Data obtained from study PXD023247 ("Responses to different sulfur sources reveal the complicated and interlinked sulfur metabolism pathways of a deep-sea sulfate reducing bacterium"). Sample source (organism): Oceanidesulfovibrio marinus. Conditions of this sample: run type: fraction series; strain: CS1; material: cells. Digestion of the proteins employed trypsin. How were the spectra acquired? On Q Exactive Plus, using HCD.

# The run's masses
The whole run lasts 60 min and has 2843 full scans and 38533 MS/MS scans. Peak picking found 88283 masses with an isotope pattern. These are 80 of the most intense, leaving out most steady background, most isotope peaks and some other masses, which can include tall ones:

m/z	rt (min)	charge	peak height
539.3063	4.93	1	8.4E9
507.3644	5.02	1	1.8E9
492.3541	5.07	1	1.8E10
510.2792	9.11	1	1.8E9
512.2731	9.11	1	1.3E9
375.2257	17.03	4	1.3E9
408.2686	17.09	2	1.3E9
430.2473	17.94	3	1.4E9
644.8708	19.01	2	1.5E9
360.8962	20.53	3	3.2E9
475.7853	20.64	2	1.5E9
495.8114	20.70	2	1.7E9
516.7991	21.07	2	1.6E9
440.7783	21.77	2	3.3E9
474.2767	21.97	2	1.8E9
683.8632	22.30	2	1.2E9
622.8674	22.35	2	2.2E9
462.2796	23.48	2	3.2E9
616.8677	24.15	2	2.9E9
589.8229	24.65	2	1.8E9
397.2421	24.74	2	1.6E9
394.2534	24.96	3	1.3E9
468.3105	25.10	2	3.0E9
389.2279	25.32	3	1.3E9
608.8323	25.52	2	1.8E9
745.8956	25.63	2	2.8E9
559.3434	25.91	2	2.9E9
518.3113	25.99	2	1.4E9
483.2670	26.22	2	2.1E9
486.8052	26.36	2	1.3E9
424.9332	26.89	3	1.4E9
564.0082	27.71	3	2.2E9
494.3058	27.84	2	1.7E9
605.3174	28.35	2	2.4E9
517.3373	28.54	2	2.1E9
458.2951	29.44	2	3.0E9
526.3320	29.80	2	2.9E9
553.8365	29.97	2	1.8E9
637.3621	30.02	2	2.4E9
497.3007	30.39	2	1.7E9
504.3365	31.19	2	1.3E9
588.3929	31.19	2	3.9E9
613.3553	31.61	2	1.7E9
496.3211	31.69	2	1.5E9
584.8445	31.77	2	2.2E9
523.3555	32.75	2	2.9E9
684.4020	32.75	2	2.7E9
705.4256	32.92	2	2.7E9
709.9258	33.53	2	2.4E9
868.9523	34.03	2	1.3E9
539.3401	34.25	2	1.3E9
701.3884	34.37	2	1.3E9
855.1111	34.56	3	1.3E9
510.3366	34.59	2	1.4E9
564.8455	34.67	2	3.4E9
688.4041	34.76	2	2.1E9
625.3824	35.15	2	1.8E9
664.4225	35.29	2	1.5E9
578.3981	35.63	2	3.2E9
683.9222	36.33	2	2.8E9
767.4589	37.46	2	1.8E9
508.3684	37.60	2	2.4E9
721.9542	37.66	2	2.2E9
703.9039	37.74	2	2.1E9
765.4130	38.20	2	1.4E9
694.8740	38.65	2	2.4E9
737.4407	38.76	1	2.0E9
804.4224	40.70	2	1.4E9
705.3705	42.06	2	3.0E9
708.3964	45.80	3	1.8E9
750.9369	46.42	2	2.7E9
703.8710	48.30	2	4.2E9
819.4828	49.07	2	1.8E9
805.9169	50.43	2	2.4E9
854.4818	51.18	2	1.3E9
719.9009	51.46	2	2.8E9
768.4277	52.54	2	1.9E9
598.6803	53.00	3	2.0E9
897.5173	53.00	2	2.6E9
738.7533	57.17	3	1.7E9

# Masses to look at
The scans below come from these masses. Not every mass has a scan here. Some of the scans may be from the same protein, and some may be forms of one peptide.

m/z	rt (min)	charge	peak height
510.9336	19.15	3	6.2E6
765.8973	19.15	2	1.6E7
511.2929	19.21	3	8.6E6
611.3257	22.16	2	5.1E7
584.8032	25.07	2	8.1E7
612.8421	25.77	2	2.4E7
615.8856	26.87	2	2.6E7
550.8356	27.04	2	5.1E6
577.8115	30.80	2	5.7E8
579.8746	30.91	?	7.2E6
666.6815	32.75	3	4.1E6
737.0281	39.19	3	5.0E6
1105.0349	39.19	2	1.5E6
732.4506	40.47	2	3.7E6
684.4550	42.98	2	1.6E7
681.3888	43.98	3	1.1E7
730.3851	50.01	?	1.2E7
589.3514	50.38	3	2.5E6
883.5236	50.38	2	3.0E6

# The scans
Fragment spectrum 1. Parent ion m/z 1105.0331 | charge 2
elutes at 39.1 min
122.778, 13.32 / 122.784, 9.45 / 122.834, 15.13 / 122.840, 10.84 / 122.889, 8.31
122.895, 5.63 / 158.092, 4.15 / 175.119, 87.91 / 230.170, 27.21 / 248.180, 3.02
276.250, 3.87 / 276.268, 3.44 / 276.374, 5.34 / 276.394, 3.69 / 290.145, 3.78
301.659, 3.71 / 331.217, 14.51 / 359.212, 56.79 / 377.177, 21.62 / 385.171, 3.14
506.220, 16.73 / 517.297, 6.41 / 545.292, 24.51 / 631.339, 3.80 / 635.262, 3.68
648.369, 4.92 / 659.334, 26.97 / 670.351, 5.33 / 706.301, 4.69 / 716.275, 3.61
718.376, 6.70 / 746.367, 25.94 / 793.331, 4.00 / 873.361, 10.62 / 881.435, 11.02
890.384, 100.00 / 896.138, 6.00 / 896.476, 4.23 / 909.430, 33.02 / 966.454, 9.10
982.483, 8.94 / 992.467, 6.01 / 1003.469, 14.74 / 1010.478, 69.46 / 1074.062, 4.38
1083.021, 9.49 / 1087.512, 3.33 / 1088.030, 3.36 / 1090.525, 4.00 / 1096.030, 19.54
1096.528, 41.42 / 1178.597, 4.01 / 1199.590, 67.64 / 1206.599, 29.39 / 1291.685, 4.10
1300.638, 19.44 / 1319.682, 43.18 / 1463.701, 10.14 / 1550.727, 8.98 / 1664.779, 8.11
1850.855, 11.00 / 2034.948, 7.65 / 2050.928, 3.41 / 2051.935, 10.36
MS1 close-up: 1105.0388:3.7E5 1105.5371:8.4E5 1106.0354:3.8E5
Explained peaks: {"175.12": "y1 +R", "290.15": "y2 +D", "377.18": "y3 +S", "506.22": "y4 +E", "635.26": "y5 +E", "706.30": "y6 +A", "793.33": "y7 +S", "890.38": "y8 +P", "1003.47": "y9 +I", "1199.59": "y11 +PV", "1300.64": "y12 +T", "1463.70": "y13 +Y", "1550.73": "y14 +S", "1664.78": "y15 +N", "1850.86": "y16 +W", "359.21": "b1 +[+229.1629]-E", "545.29": "b2 +W", "659.33": "b3 +N", "746.37": "b4 +S", "909.43": "b5 +Y", "1010.48": "b6 +T", "1206.60": "b8 +PV", "1319.68": "b9 +I", "2034.95": "b16", "158.09": "y1-NH3", "873.36": "y8-NH3", "992.47": "b6-H2O", "331.22": "a1", "517.30": "a2", "631.34": "a3", "718.38": "a4", "881.44": "a5", "982.48": "a6", "1178.60": "a8", "1291.69": "a9", "1096.03": "prec-H2O++", "1096.53": "prec-NH3++", "385.17": "internal PSAE", "230.17": "whole tag"}
Best hit: [+229.1629]-EWNSYTPVIPSAEESDR
Estimated confidence: high
Other candidates: none found

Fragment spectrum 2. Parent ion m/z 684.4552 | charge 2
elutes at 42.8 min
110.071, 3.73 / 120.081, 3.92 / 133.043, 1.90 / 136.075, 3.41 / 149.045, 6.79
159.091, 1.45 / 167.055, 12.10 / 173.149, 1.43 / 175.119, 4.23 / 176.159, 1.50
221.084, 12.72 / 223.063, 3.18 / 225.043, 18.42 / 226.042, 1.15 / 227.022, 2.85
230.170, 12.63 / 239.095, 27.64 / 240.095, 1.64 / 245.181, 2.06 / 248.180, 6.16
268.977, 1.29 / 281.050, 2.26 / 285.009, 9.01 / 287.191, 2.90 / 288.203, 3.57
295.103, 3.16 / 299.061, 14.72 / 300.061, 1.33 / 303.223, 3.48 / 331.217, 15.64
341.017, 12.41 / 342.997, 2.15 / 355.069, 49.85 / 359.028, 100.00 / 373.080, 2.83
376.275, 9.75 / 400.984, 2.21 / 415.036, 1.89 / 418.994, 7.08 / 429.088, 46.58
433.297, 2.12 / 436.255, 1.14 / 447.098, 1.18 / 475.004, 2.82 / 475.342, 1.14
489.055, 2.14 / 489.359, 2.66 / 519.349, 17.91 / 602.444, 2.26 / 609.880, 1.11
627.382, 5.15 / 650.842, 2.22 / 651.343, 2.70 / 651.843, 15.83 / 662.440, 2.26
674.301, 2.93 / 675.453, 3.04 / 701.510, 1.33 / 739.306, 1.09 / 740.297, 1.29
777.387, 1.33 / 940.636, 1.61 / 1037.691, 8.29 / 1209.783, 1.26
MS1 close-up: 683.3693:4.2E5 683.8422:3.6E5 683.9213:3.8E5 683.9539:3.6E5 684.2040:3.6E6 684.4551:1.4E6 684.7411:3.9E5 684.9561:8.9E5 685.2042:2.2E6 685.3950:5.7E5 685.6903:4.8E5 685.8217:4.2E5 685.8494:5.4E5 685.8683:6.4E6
Explained peaks: {"376.28": "y1 +K[+229.1629]", "489.36": "y2 +L", "602.44": "y3 +L", "701.51": "y4 +V", "940.64": "y7 +PAA", "1037.69": "y8 +P", "519.35": "y8++", "331.22": "b1 +[+229.1629]-T", "303.22": "a1", "675.45": "prec-H2O++", "230.17": "whole tag"}
Best hit: [+229.1629]-TPPAAVLLK[+229.1629]
Estimated confidence: fairly high
Other candidates: none found

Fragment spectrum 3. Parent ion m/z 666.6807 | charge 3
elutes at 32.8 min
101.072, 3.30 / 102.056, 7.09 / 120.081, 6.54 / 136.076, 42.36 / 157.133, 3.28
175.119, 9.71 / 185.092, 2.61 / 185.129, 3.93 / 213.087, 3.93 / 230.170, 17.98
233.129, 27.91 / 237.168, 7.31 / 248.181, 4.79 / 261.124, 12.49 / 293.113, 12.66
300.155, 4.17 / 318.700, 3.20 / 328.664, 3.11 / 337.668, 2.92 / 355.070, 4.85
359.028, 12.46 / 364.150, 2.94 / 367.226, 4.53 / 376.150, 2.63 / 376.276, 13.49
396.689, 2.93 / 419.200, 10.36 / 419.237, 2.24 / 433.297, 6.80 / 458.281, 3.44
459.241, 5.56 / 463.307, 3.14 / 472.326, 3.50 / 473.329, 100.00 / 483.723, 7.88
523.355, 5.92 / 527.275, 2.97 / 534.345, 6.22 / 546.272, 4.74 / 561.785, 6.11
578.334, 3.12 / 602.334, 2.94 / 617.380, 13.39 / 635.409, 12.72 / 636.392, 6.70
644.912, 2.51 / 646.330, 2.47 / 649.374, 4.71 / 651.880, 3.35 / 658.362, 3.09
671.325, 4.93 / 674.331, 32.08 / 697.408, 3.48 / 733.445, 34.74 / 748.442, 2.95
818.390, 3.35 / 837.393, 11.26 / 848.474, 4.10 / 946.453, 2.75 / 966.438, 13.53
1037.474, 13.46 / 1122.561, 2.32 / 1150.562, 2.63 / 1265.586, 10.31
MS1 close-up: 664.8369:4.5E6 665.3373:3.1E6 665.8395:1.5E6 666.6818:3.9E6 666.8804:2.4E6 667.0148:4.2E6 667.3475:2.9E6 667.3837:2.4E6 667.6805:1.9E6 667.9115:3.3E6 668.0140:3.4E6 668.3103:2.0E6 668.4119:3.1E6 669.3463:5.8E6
Explained peaks: {"376.28": "y1 +K[+229.1629]", "473.33": "y2 +P", "237.17": "y2++", "636.39": "y3 +Y", "318.70": "y3++", "733.45": "y4 +P", "367.23": "y4++", "848.47": "y5 +D", "459.24": "b2 +[+229.1629]-ND", "546.27": "b3 +S", "674.33": "b4 +Q", "837.39": "b5 +Y", "966.44": "b6 +E", "1037.47": "b7 +A", "1150.56": "b8 +L", "1265.59": "b9 +D", "1122.56": "a8", "157.13": "internal AL-CO", "185.09": "internal DP-CO", "185.13": "internal AL", "213.09": "internal DP", "233.13": "internal PY-CO", "261.12": "internal PY", "293.11": "internal YE", "300.16": "internal ALD", "364.15": "internal YEA", "376.15": "internal DPY", "101.07": "Q immonium", "102.06": "E immonium", "136.08": "Y immonium", "230.17": "whole tag"}
Best hit: [+229.1629]-NDSQYEALDPYPK[+229.1629]
Estimated confidence: high
Other candidates: none found

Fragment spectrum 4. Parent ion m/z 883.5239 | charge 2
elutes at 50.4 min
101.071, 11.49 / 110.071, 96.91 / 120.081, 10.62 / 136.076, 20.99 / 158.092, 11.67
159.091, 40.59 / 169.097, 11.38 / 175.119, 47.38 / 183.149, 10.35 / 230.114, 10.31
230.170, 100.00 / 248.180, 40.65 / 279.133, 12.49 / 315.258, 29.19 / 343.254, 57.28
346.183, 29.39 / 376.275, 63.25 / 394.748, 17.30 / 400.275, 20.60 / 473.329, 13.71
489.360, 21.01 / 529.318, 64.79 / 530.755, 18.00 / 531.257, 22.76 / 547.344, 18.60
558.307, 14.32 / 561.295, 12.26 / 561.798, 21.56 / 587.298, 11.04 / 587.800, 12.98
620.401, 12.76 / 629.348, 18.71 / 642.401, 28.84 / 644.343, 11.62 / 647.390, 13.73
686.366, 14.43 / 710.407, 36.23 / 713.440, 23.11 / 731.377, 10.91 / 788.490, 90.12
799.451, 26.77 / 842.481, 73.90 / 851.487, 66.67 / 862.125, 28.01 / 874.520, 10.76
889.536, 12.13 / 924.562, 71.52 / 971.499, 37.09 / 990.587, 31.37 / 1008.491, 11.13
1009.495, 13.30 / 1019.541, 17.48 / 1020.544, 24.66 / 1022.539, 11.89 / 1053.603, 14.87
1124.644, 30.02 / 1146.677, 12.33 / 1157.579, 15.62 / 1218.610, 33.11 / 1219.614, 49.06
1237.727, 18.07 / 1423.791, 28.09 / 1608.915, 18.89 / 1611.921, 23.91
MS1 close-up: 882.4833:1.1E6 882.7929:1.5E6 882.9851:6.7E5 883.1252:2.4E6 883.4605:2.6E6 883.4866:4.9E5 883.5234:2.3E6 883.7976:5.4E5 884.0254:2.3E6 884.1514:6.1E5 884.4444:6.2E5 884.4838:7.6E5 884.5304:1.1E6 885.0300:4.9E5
Explained peaks: {"175.12": "y1 +R", "924.56": "y9", "1053.60": "y10 +E", "1124.64": "y11 +A", "1237.73": "y12 +I", "1423.79": "y14 +GE", "343.25": "b1 +[+229.1629]-L", "400.28": "b2 +G", "529.32": "b3 +E", "642.40": "b4 +I", "713.44": "b5 +A", "842.48": "b6 +E", "158.09": "y1-NH3", "315.26": "a1", "874.52": "prec-H2O++", "101.07": "Q immonium", "230.17": "whole tag"}
Best hit: [+229.1629]-LGEIAEPGILAQVAR
Estimated confidence: high
Other candidates: none found

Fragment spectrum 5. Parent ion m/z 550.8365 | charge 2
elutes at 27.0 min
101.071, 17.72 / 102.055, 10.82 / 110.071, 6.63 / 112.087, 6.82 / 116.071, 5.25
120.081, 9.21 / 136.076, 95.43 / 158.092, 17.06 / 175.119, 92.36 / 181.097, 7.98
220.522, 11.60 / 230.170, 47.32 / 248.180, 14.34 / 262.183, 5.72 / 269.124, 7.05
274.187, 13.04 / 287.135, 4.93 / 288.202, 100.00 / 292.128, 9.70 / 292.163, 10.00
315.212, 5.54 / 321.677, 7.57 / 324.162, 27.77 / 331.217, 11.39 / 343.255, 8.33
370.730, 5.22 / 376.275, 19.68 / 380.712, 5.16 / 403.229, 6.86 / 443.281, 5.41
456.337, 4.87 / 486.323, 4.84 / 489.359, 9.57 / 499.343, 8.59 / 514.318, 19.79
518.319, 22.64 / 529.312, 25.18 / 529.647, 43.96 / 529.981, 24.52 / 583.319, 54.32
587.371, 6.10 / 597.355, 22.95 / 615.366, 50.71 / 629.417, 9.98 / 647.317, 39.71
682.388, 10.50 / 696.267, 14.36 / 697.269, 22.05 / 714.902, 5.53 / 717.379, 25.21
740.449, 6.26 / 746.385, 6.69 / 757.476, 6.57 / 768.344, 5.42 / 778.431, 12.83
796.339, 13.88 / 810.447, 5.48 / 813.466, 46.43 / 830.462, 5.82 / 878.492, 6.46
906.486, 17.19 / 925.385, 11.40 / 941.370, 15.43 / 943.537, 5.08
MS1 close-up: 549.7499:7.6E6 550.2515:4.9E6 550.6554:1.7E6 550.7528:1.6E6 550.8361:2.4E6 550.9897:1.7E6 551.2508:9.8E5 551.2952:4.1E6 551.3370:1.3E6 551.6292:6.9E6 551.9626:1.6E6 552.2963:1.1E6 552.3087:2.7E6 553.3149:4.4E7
Explained peaks: {"175.12": "y1 +R", "288.20": "y2 +I", "403.23": "y3 +D", "343.26": "b1 +[+229.1629]-I", "456.34": "b2 +L", "813.47": "b5 +NQD", "158.09": "y1-NH3", "101.07": "Q immonium", "112.09": "R-NH3 immonium", "230.17": "whole tag"}
Best hit: [+229.1629]-ILNQDIR
Estimated confidence: low
Other candidates: none found
Probably mixed in: [+229.1629]-VGGATYQVPM[+15.9949]EVR (3+), giving y2 274.19, b3 443.28, b4 514.32, b5 615.37, y5 647.32, y6 746.39, b6 778.43, b7 906.49

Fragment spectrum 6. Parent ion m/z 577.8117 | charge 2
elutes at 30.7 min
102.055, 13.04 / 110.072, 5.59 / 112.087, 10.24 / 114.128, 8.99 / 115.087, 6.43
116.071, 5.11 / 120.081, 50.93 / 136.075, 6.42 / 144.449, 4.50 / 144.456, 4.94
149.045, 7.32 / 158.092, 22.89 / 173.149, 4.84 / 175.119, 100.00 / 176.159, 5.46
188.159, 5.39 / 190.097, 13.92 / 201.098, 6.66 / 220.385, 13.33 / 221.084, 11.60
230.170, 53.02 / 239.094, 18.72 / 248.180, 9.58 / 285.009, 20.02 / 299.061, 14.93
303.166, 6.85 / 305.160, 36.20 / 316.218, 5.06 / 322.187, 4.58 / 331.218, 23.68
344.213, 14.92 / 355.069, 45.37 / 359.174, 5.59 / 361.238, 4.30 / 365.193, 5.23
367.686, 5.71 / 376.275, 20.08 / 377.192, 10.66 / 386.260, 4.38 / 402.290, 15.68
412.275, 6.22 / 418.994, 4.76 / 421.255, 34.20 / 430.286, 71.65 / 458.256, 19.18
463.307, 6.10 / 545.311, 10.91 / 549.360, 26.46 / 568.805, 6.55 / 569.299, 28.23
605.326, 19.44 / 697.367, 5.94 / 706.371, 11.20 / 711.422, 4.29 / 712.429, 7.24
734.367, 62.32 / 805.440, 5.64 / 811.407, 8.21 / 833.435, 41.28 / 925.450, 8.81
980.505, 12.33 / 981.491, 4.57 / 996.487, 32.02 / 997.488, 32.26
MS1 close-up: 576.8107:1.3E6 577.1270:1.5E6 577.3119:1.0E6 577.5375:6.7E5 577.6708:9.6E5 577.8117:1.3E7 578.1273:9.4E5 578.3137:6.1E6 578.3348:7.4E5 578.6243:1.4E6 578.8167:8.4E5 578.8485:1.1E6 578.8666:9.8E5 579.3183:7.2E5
Explained peaks: {"175.12": "y1 +R", "322.19": "y2 +F", "421.26": "y3 +V", "697.37": "y5 +FE", "811.41": "y6 +N", "344.21": "b1 +[+229.1629]-N", "458.26": "b2 +N", "605.33": "b3 +F", "734.37": "b4 +E", "833.44": "b5 +V", "980.51": "b6 +F", "158.09": "y1-NH3", "305.16": "y2-NH3", "316.22": "a1", "706.37": "a4", "805.44": "a5", "568.81": "prec-H2O++", "569.30": "prec-NH3++", "102.06": "E immonium", "112.09": "R-NH3 immonium", "120.08": "F immonium", "230.17": "whole tag"}
Best hit: [+229.1629]-NNFEVFR
Estimated confidence: high
Other candidates: none found

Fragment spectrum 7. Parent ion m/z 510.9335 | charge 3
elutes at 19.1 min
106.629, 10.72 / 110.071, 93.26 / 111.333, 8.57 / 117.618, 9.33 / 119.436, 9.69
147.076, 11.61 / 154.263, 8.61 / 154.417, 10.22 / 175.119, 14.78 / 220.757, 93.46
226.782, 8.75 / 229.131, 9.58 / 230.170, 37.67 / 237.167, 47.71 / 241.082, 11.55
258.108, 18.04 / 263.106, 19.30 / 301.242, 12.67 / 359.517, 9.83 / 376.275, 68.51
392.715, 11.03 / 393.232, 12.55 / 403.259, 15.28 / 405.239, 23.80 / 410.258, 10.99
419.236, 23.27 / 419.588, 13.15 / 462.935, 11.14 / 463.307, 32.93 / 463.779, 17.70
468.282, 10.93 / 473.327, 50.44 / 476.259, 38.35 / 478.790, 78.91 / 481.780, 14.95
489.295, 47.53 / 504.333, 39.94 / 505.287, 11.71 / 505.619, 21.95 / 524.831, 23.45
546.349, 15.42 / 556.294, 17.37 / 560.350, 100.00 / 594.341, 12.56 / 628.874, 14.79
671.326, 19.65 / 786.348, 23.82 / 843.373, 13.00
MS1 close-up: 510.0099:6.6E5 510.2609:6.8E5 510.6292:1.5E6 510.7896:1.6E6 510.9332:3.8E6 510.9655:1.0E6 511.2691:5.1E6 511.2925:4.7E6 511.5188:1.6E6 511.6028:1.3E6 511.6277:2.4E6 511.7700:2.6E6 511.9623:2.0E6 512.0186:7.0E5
Explained peaks: {"376.28": "y1 +K[+229.1629]", "473.33": "y2 +P", "237.17": "y2++", "393.23": "b1 +[+229.1629]-Y", "556.29": "b2 +Y", "671.33": "b3 +D", "786.35": "b4 +D", "843.37": "b5 +G", "230.17": "whole tag"}
Best hit: [+229.1629]-YYDDGQSPK[+229.1629]
Estimated confidence: high
Other candidates: none found

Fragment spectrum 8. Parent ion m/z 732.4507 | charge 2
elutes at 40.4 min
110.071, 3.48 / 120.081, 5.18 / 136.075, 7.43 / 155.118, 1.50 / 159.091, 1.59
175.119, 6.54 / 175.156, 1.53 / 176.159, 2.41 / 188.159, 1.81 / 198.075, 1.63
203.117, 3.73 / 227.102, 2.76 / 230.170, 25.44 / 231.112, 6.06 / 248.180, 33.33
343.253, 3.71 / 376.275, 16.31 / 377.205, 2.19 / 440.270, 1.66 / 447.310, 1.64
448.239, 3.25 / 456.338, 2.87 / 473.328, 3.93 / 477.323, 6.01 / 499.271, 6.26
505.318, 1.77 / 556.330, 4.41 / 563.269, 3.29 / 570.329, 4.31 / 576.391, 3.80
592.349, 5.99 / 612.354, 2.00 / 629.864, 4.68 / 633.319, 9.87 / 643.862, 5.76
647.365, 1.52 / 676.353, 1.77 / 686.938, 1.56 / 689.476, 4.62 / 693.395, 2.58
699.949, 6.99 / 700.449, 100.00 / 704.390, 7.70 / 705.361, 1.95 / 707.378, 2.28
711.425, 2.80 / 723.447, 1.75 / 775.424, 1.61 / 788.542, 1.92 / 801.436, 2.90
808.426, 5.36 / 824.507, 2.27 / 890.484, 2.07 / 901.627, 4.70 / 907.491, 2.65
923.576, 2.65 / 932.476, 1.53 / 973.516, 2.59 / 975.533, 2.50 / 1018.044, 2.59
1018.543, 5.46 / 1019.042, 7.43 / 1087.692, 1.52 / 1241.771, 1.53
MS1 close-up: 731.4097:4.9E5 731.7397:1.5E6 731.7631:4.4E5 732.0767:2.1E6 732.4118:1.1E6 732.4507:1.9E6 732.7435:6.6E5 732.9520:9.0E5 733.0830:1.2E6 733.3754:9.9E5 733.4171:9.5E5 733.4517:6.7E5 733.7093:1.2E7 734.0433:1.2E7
Explained peaks: {"376.28": "y1 +K[+229.1629]", "477.32": "y2 +T", "576.39": "y3 +V", "689.48": "y4 +L", "788.54": "y5 +V", "901.63": "y6 +L", "1087.69": "y8 +AD", "377.21": "b1 +[+229.1629]-M[+15.9949]", "448.24": "b2 +A", "563.27": "b3 +D", "676.35": "b4 +L", "775.42": "b5 +V", "499.27": "b3-CH4SO", "612.35": "b4-CH4SO", "711.43": "b5-CH4SO", "824.51": "b6-CH4SO", "923.58": "b7-CH4SO", "700.45": "prec-CH4SO++", "723.45": "prec-H2O++", "230.17": "whole tag"}
Best hit: [+229.1629]-M[+15.9949]ADLVLVTK[+229.1629]
Estimated confidence: fairly high
Other candidates: none found

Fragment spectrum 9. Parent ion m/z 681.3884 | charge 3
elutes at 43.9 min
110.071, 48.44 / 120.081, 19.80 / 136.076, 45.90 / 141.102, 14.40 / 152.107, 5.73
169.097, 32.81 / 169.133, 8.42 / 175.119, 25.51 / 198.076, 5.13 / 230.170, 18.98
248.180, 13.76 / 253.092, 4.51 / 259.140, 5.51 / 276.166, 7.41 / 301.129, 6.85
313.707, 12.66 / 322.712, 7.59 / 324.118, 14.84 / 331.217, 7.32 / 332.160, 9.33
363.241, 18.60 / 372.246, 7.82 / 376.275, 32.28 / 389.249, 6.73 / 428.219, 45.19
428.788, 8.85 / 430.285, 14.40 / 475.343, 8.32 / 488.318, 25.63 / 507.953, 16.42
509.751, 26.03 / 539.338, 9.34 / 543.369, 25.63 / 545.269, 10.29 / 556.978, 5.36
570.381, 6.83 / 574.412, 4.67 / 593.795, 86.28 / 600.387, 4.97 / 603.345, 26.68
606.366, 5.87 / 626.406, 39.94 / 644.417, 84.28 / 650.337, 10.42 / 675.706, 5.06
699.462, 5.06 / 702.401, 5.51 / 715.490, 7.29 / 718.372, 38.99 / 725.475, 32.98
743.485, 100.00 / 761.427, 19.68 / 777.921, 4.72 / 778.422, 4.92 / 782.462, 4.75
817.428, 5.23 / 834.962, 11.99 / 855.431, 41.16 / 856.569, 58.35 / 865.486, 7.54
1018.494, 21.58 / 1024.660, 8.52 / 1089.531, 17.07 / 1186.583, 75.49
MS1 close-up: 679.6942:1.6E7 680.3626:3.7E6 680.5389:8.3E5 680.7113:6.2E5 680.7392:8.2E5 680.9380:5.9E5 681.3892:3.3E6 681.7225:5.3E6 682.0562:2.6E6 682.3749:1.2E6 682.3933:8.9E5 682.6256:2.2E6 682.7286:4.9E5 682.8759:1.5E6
Explained peaks: {"175.12": "y1 +R", "276.17": "y2 +T", "389.25": "y3 +I", "488.32": "y4 +V", "603.35": "y5 +D", "718.37": "y6 +D", "855.43": "y7 +H", "428.22": "y7++", "1018.49": "y8 +Y", "509.75": "y8++", "1089.53": "y9 +A", "545.27": "y9++", "1186.58": "y10 +P", "593.80": "y10++", "650.34": "y11++ +L", "331.22": "b1 +[+229.1629]-T", "430.29": "b2 +V", "543.37": "b3 +L", "644.42": "b4 +T", "743.49": "b5 +V", "856.57": "b6 +L", "1024.66": "b8 +PA", "777.92": "b12++", "259.14": "y2-NH3", "626.41": "b4-H2O", "725.48": "b5-H2O", "715.49": "a5", "675.71": "prec-NH3+++", "141.10": "internal PA-CO", "169.10": "internal PA", "253.09": "internal HD", "301.13": "internal YH", "332.16": "internal PAY", "110.07": "H immonium", "136.08": "Y immonium", "230.17": "whole tag", "778.42": "b12++ isotope"}
Best hit: [+229.1629]-TVLTVLPAYHDDVITR
Estimated confidence: high
Other candidates: none found

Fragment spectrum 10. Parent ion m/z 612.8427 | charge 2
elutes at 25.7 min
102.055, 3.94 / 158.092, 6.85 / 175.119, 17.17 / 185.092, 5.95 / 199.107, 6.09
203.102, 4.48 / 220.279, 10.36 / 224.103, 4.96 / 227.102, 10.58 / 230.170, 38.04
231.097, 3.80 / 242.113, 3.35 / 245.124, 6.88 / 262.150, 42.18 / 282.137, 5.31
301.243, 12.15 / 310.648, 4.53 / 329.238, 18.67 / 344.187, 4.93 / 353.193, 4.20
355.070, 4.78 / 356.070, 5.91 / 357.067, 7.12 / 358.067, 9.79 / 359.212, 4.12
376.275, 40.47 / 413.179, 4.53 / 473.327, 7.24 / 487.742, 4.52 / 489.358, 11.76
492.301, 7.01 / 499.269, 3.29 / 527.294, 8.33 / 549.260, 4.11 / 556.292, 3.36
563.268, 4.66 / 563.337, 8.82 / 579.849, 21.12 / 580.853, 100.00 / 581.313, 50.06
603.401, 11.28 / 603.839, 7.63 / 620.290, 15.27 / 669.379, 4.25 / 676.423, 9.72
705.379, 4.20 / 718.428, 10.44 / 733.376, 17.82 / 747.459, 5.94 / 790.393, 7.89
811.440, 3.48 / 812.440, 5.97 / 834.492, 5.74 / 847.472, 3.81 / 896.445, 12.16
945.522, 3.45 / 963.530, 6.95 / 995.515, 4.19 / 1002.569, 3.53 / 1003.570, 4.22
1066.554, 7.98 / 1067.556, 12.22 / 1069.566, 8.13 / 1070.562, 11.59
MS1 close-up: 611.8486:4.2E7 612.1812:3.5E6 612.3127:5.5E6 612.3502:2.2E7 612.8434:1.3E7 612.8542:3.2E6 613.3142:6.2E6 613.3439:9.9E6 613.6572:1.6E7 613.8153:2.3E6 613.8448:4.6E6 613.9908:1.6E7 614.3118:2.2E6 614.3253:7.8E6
Explained peaks: {"175.12": "y1 +R", "262.15": "y2 +S", "549.26": "y5 +ASE", "733.38": "y7 +AL", "896.45": "y8 +Y", "329.24": "b1 +[+229.1629]-V", "492.30": "b2 +Y", "563.34": "b3 +A", "676.42": "b4 +L", "747.46": "b5 +A", "834.49": "b6 +S", "963.53": "b7 +E", "158.09": "y1-NH3", "245.12": "y2-NH3", "945.52": "b7-H2O", "301.24": "a1", "603.84": "prec-H2O++", "102.06": "E immonium", "230.17": "whole tag"}
Best hit: [+229.1629]-VYALASESR
Estimated confidence: high
Other candidates: none found

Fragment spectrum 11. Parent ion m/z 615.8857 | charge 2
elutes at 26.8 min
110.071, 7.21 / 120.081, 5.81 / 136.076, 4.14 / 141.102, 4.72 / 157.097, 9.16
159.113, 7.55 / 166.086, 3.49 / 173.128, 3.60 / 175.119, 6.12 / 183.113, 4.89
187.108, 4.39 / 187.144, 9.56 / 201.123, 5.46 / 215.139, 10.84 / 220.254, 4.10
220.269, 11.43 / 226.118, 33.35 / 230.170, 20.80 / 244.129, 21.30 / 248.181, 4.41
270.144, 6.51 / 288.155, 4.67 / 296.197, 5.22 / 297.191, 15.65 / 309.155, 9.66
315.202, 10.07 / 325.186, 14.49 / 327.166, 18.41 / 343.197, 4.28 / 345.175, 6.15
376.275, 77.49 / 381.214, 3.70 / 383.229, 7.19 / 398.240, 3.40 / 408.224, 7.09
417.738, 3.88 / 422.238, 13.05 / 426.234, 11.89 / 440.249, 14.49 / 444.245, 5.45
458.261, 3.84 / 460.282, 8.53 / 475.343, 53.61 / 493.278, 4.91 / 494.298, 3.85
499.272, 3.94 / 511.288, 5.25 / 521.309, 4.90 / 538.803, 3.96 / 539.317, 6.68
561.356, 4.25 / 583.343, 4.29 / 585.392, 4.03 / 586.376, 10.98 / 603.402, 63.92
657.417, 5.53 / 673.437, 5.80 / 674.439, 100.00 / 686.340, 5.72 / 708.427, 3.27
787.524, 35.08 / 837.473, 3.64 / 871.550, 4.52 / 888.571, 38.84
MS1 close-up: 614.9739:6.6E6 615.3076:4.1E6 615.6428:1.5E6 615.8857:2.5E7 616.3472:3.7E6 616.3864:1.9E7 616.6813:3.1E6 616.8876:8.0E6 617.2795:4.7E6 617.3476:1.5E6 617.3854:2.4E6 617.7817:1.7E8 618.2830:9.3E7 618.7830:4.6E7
Explained peaks: {"376.28": "y1 +K[+229.1629]", "475.34": "y2 +V", "603.40": "y3 +Q", "674.44": "y4 +A", "787.52": "y5 +L", "888.57": "y6 +T", "157.10": "b2 +VG", "244.13": "b3 +S", "343.20": "b4 +V", "444.25": "b5 +T", "585.39": "y3-H2O", "586.38": "y3-NH3", "657.42": "y4-NH3", "871.55": "y6-NH3", "226.12": "b3-H2O", "325.19": "b4-H2O", "426.23": "b5-H2O", "539.32": "b6-H2O", "315.20": "a4", "159.11": "internal SV-CO", "173.13": "internal VT-CO", "183.11": "internal VT-H2O", "187.11": "internal SV", "187.14": "internal TL-CO", "201.12": "internal VT", "215.14": "internal TL", "270.14": "internal SVT-H2O", "288.16": "internal SVT", "345.18": "internal GSVT", "230.17": "whole tag"}
Best hit: VGSVTLAQVK[+229.1629]
Estimated confidence: high
Other candidates: none found

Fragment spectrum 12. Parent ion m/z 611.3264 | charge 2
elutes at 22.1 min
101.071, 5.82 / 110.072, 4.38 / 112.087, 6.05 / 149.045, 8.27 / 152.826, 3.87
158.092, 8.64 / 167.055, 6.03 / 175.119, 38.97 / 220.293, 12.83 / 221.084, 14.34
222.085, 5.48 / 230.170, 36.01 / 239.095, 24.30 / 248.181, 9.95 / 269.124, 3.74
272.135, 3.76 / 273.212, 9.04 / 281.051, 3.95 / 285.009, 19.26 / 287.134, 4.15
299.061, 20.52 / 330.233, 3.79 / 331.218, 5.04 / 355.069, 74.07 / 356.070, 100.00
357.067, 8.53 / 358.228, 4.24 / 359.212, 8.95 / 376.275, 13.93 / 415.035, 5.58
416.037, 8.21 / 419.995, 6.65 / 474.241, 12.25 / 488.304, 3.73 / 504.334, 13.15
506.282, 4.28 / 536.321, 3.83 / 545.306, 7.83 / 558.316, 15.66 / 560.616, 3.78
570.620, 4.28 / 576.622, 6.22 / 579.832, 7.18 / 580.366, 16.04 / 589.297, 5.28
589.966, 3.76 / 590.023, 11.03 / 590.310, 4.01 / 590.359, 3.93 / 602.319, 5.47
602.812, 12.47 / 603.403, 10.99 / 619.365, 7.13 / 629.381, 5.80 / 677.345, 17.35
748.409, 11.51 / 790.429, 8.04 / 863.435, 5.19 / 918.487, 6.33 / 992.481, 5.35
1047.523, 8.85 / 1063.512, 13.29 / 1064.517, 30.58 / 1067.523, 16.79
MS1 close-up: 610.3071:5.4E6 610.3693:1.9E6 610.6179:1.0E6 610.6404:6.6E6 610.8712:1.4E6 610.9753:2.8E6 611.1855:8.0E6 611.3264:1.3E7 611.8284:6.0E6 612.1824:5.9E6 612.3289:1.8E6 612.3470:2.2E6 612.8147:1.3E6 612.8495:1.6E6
Explained peaks: {"175.12": "y1 +R", "545.31": "y4 +LQE", "677.35": "b4", "790.43": "b5 +L", "918.49": "b6 +Q", "1047.52": "b7 +E", "158.09": "y1-NH3", "287.13": "y2-NH3", "602.32": "prec-H2O++", "602.81": "prec-NH3++", "101.07": "Q immonium", "112.09": "R-NH3 immonium", "230.17": "whole tag"}
Best hit: [+229.1629]-GFNELQER
Estimated confidence: low
Other candidates: none found

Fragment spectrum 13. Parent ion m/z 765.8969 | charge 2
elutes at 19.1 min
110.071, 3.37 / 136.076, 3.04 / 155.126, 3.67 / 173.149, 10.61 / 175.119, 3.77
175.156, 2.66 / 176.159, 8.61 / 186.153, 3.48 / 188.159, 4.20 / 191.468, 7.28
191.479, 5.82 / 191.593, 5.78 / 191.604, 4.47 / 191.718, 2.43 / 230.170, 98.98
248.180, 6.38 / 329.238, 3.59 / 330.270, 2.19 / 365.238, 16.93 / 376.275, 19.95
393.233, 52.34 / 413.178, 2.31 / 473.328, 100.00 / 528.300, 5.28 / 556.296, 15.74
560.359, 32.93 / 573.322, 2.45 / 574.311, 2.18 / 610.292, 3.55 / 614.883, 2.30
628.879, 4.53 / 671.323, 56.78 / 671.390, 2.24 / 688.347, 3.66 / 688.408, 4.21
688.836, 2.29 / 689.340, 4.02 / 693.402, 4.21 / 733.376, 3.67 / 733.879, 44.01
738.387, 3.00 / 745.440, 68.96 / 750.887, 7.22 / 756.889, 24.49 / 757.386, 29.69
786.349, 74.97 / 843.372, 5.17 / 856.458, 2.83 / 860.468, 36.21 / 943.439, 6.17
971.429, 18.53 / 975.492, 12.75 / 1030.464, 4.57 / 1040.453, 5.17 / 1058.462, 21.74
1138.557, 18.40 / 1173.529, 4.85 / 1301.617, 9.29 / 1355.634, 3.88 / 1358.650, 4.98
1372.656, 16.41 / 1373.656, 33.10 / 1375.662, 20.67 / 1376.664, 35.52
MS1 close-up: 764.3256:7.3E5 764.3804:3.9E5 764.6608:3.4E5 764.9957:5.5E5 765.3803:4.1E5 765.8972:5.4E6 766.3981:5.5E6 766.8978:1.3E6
The same neutral mass as scan 7, in a different charge state and at about the same time. Shared peaks include scan 7's b1, b2, b3, b4, b5, y1 and y2.
Explained peaks: {"376.28": "y1 +K[+229.1629]", "473.33": "y2 +P", "560.36": "y3 +S", "745.44": "y5 +GQ", "860.47": "y6 +D", "975.49": "y7 +D", "1138.56": "y8 +Y", "393.23": "b1 +[+229.1629]-Y", "556.30": "b2 +Y", "671.32": "b3 +D", "786.35": "b4 +D", "843.37": "b5 +G", "971.43": "b6 +Q", "1058.46": "b7 +S", "671.39": "y4-NH3", "1040.45": "b7-H2O", "365.24": "a1", "528.30": "a2", "943.44": "a6", "1030.46": "a7", "756.89": "prec-H2O++", "757.39": "prec-NH3++", "136.08": "Y immonium", "230.17": "whole tag"}
Best hit: [+229.1629]-YYDDGQSPK[+229.1629]
Estimated confidence: high
Other candidates: none found

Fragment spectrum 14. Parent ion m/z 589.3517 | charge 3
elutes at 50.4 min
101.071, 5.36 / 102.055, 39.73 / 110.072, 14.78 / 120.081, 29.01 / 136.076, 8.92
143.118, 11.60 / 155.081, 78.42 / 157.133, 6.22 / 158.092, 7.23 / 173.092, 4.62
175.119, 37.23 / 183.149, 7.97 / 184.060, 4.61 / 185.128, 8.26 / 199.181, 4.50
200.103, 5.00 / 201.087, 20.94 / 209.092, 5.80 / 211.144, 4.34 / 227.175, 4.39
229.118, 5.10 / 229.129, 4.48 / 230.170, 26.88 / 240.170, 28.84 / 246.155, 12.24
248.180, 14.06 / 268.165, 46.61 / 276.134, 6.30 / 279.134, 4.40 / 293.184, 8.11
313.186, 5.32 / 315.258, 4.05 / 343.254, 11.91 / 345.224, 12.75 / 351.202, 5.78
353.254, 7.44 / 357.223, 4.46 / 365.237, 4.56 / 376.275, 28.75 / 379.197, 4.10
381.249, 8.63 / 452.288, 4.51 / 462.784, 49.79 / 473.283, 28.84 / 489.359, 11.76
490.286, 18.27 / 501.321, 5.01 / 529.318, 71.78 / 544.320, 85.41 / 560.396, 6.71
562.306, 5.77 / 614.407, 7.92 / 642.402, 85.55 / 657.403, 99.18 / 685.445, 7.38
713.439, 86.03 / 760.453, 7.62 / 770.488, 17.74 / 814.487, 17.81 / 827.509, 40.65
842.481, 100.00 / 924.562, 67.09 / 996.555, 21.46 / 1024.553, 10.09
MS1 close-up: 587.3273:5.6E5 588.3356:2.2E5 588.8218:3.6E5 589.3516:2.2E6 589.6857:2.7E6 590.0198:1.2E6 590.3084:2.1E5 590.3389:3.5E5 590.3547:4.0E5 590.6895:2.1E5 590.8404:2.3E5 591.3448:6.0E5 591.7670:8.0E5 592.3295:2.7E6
The same neutral mass as scan 4, in a different charge state and at about the same time. The peaks in common include that scan's b1, b3, b4, b5, b6, y1 and y9.
Explained peaks: {"175.12": "y1 +R", "246.16": "y2 +A", "345.22": "y3 +V", "473.28": "y4 +Q", "544.32": "y5 +A", "657.40": "y6 +L", "770.49": "y7 +I", "827.51": "y8 +G", "924.56": "y9 +P", "462.78": "y9++", "343.25": "b1 +[+229.1629]-L", "529.32": "b3 +GE", "642.40": "b4 +I", "713.44": "b5 +A", "842.48": "b6 +E", "996.56": "b8 +PG", "158.09": "y1-NH3", "229.13": "y2-NH3", "315.26": "a1", "501.32": "a3", "614.41": "a4", "685.45": "a5", "814.49": "a6", "155.08": "internal PG", "157.13": "internal IA-CO", "173.09": "internal AE-CO", "185.13": "internal IA", "199.18": "internal IL-CO", "200.10": "internal AQ", "201.09": "internal AE", "227.18": "internal IL", "268.17": "internal PGI", "313.19": "internal LAQ", "381.25": "internal PGIL", "452.29": "internal PGILA", "101.07": "Q immonium", "102.06": "E immonium", "230.17": "whole tag"}
Best hit: [+229.1629]-LGEIAEPGILAQVAR
Estimated confidence: high
Other candidates: none found

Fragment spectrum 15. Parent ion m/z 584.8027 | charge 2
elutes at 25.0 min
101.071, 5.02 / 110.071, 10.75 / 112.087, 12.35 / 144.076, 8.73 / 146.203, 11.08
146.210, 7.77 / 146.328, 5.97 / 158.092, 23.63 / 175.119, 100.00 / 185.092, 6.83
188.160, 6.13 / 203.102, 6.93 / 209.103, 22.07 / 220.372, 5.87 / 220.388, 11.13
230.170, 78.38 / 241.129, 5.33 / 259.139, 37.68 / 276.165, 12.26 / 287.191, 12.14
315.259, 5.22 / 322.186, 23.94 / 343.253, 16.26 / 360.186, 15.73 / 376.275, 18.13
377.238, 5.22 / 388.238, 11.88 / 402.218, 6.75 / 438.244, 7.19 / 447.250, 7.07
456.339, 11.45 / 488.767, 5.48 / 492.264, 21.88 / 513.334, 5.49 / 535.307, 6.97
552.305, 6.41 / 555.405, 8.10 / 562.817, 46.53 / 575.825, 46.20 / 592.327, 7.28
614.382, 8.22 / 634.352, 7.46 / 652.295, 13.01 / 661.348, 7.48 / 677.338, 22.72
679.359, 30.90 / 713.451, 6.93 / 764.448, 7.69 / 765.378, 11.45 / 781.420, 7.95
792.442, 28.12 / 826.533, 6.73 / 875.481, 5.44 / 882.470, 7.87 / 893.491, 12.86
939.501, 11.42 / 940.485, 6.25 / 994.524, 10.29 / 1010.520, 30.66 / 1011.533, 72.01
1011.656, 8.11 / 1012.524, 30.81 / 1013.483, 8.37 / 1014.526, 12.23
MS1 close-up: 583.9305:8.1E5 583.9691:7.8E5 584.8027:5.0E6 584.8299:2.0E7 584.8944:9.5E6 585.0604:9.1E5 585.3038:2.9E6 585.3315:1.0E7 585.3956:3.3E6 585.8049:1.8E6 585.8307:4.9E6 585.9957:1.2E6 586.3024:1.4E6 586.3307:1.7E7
Explained peaks: {"175.12": "y1 +R", "276.17": "y2 +T", "677.34": "y5 +C[+57.0215]LQ", "377.24": "b1 +[+229.1629]-F", "492.26": "b2 +D", "652.30": "b3 +C[+57.0215]", "765.38": "b4 +L", "158.09": "y1-NH3", "259.14": "y2-NH3", "101.07": "Q immonium", "112.09": "R-NH3 immonium", "230.17": "whole tag"}
Best hit: [+229.1629]-FDC[+57.0215]LQTR
Estimated confidence: high
Other candidates: none found
Probably mixed in: [+229.1629]-GTFGSLTTR (2+), giving b2 388.24, b3 535.31, b4 592.33, y6 634.35, b5 679.36, y7 781.42, b6 792.44, y8 882.47, b7 893.49

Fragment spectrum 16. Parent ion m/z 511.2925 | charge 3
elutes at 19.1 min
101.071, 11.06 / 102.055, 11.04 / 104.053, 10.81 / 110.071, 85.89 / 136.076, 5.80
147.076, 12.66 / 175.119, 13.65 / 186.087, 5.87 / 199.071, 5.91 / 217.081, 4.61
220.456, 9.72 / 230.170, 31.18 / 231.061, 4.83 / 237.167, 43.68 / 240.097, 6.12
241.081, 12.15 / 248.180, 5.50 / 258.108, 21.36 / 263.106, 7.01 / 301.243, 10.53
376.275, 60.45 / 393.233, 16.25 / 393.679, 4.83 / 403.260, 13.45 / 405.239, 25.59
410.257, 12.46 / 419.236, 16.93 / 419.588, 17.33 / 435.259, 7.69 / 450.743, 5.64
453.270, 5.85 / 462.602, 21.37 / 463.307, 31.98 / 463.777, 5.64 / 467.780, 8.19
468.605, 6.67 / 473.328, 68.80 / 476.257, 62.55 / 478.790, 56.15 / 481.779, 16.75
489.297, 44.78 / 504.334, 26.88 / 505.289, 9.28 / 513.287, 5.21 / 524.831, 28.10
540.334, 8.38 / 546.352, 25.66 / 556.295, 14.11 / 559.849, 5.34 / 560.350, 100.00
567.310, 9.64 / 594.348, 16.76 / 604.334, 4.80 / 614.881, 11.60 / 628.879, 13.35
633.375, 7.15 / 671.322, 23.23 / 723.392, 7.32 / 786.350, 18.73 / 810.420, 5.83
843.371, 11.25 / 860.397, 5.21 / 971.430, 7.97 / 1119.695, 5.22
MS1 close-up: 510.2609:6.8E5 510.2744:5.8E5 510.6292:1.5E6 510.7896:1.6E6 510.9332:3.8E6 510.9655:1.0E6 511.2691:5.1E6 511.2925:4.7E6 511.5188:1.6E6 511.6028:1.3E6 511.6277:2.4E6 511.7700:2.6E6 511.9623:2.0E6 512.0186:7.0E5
Explained peaks: {"147.08": "y1 +Q", "524.83": "b6++", "1119.70": "b7 +A", "560.35": "b7++", "628.88": "b8++ +H", "258.11": "y2-H2O", "505.29": "prec-H2O+++", "186.09": "internal GGA", "101.07": "Q immonium", "102.06": "E immonium", "110.07": "H immonium", "230.17": "whole tag"}
Best hit: [+229.1629]-K[+229.1629]VTFGGAHEQ
Estimated confidence: fairly high
Other candidates: none found

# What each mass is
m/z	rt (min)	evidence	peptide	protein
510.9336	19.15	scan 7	[+229.1629]-YYDDGQSPK[+229.1629]	MBL fold metallo-hydrolase (A0ABX6NCK7)
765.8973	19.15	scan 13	[+229.1629]-YYDDGQSPK[+229.1629]	MBL fold metallo-hydrolase (A0ABX6NCK7)
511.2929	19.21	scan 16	[+229.1629]-K[+229.1629]VTFGGAHEQ	CobW/HypB/UreG nucleotide-binding domain-containing protein (A0ABX6NH10)
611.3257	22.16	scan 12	[+229.1629]-GFNELQER (uncertain)	MBL fold metallo-hydrolase (A0ABX6NCK7), if the peptide is right
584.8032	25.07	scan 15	[+229.1629]-FDC[+57.0215]LQTR	CobW/HypB/UreG nucleotide-binding domain-containing protein (A0ABX6NH10)
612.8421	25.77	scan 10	[+229.1629]-VYALASESR	MBL fold metallo-hydrolase (A0ABX6NCK7)
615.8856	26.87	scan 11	VGSVTLAQVK[+229.1629]	rplK
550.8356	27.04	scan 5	[+229.1629]-ILNQDIR (uncertain)	MBL fold metallo-hydrolase (A0ABX6NCK7), if the peptide is right
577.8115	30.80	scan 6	[+229.1629]-NNFEVFR	Lactate utilization protein (A0ABX6NFD5)
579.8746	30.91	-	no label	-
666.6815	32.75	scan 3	[+229.1629]-NDSQYEALDPYPK[+229.1629]	Lactate utilization protein (A0ABX6NFD5)
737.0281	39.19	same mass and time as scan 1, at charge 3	[+229.1629]-EWNSYTPVIPSAEESDR	MBL fold metallo-hydrolase (A0ABX6NCK7)
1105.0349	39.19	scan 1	[+229.1629]-EWNSYTPVIPSAEESDR	MBL fold metallo-hydrolase (A0ABX6NCK7)
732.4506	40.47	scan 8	[+229.1629]-M[+15.9949]ADLVLVTK[+229.1629]	CobW/HypB/UreG nucleotide-binding domain-containing protein (A0ABX6NH10)
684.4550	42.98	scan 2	[+229.1629]-TPPAAVLLK[+229.1629]	rplK
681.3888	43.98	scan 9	[+229.1629]-TVLTVLPAYHDDVITR	MBL fold metallo-hydrolase (A0ABX6NCK7)
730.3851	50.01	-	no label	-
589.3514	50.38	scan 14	[+229.1629]-LGEIAEPGILAQVAR	MBL fold metallo-hydrolase (A0ABX6NCK7)
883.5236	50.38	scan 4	[+229.1629]-LGEIAEPGILAQVAR	MBL fold metallo-hydrolase (A0ABX6NCK7)

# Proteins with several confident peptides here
- Scans 1, 4, 7, 9, 10, 13 and 14: 5 peptides of MBL fold metallo-hydrolase (E8L03_03655, A0ABX6NCK7). These scans cover residues 123-131, 232-246, 550-566, 684-699 and 739-747 of its 972 residues. Scans 5 and 12 may belong here too.
- Scans 2 and 11: 2 peptides of Large ribosomal subunit protein uL11 (rplK, A0A6P1ZJY9). These scans cover residues 72-80 and 97-106 of its 141 residues.
- Scans 3 and 6: 2 peptides of Lactate utilization protein (E8L03_04905, A0ABX6NFD5). These scans cover residues 23-29 and 72-84 of its 217 residues.
- Scans 8, 15 and 16: 3 peptides of CobW/HypB/UreG nucleotide-binding domain-containing protein (E8L03_11715, A0ABX6NH10). These scans cover residues 37-43, 130-138 and 224-233 of its 233 residues.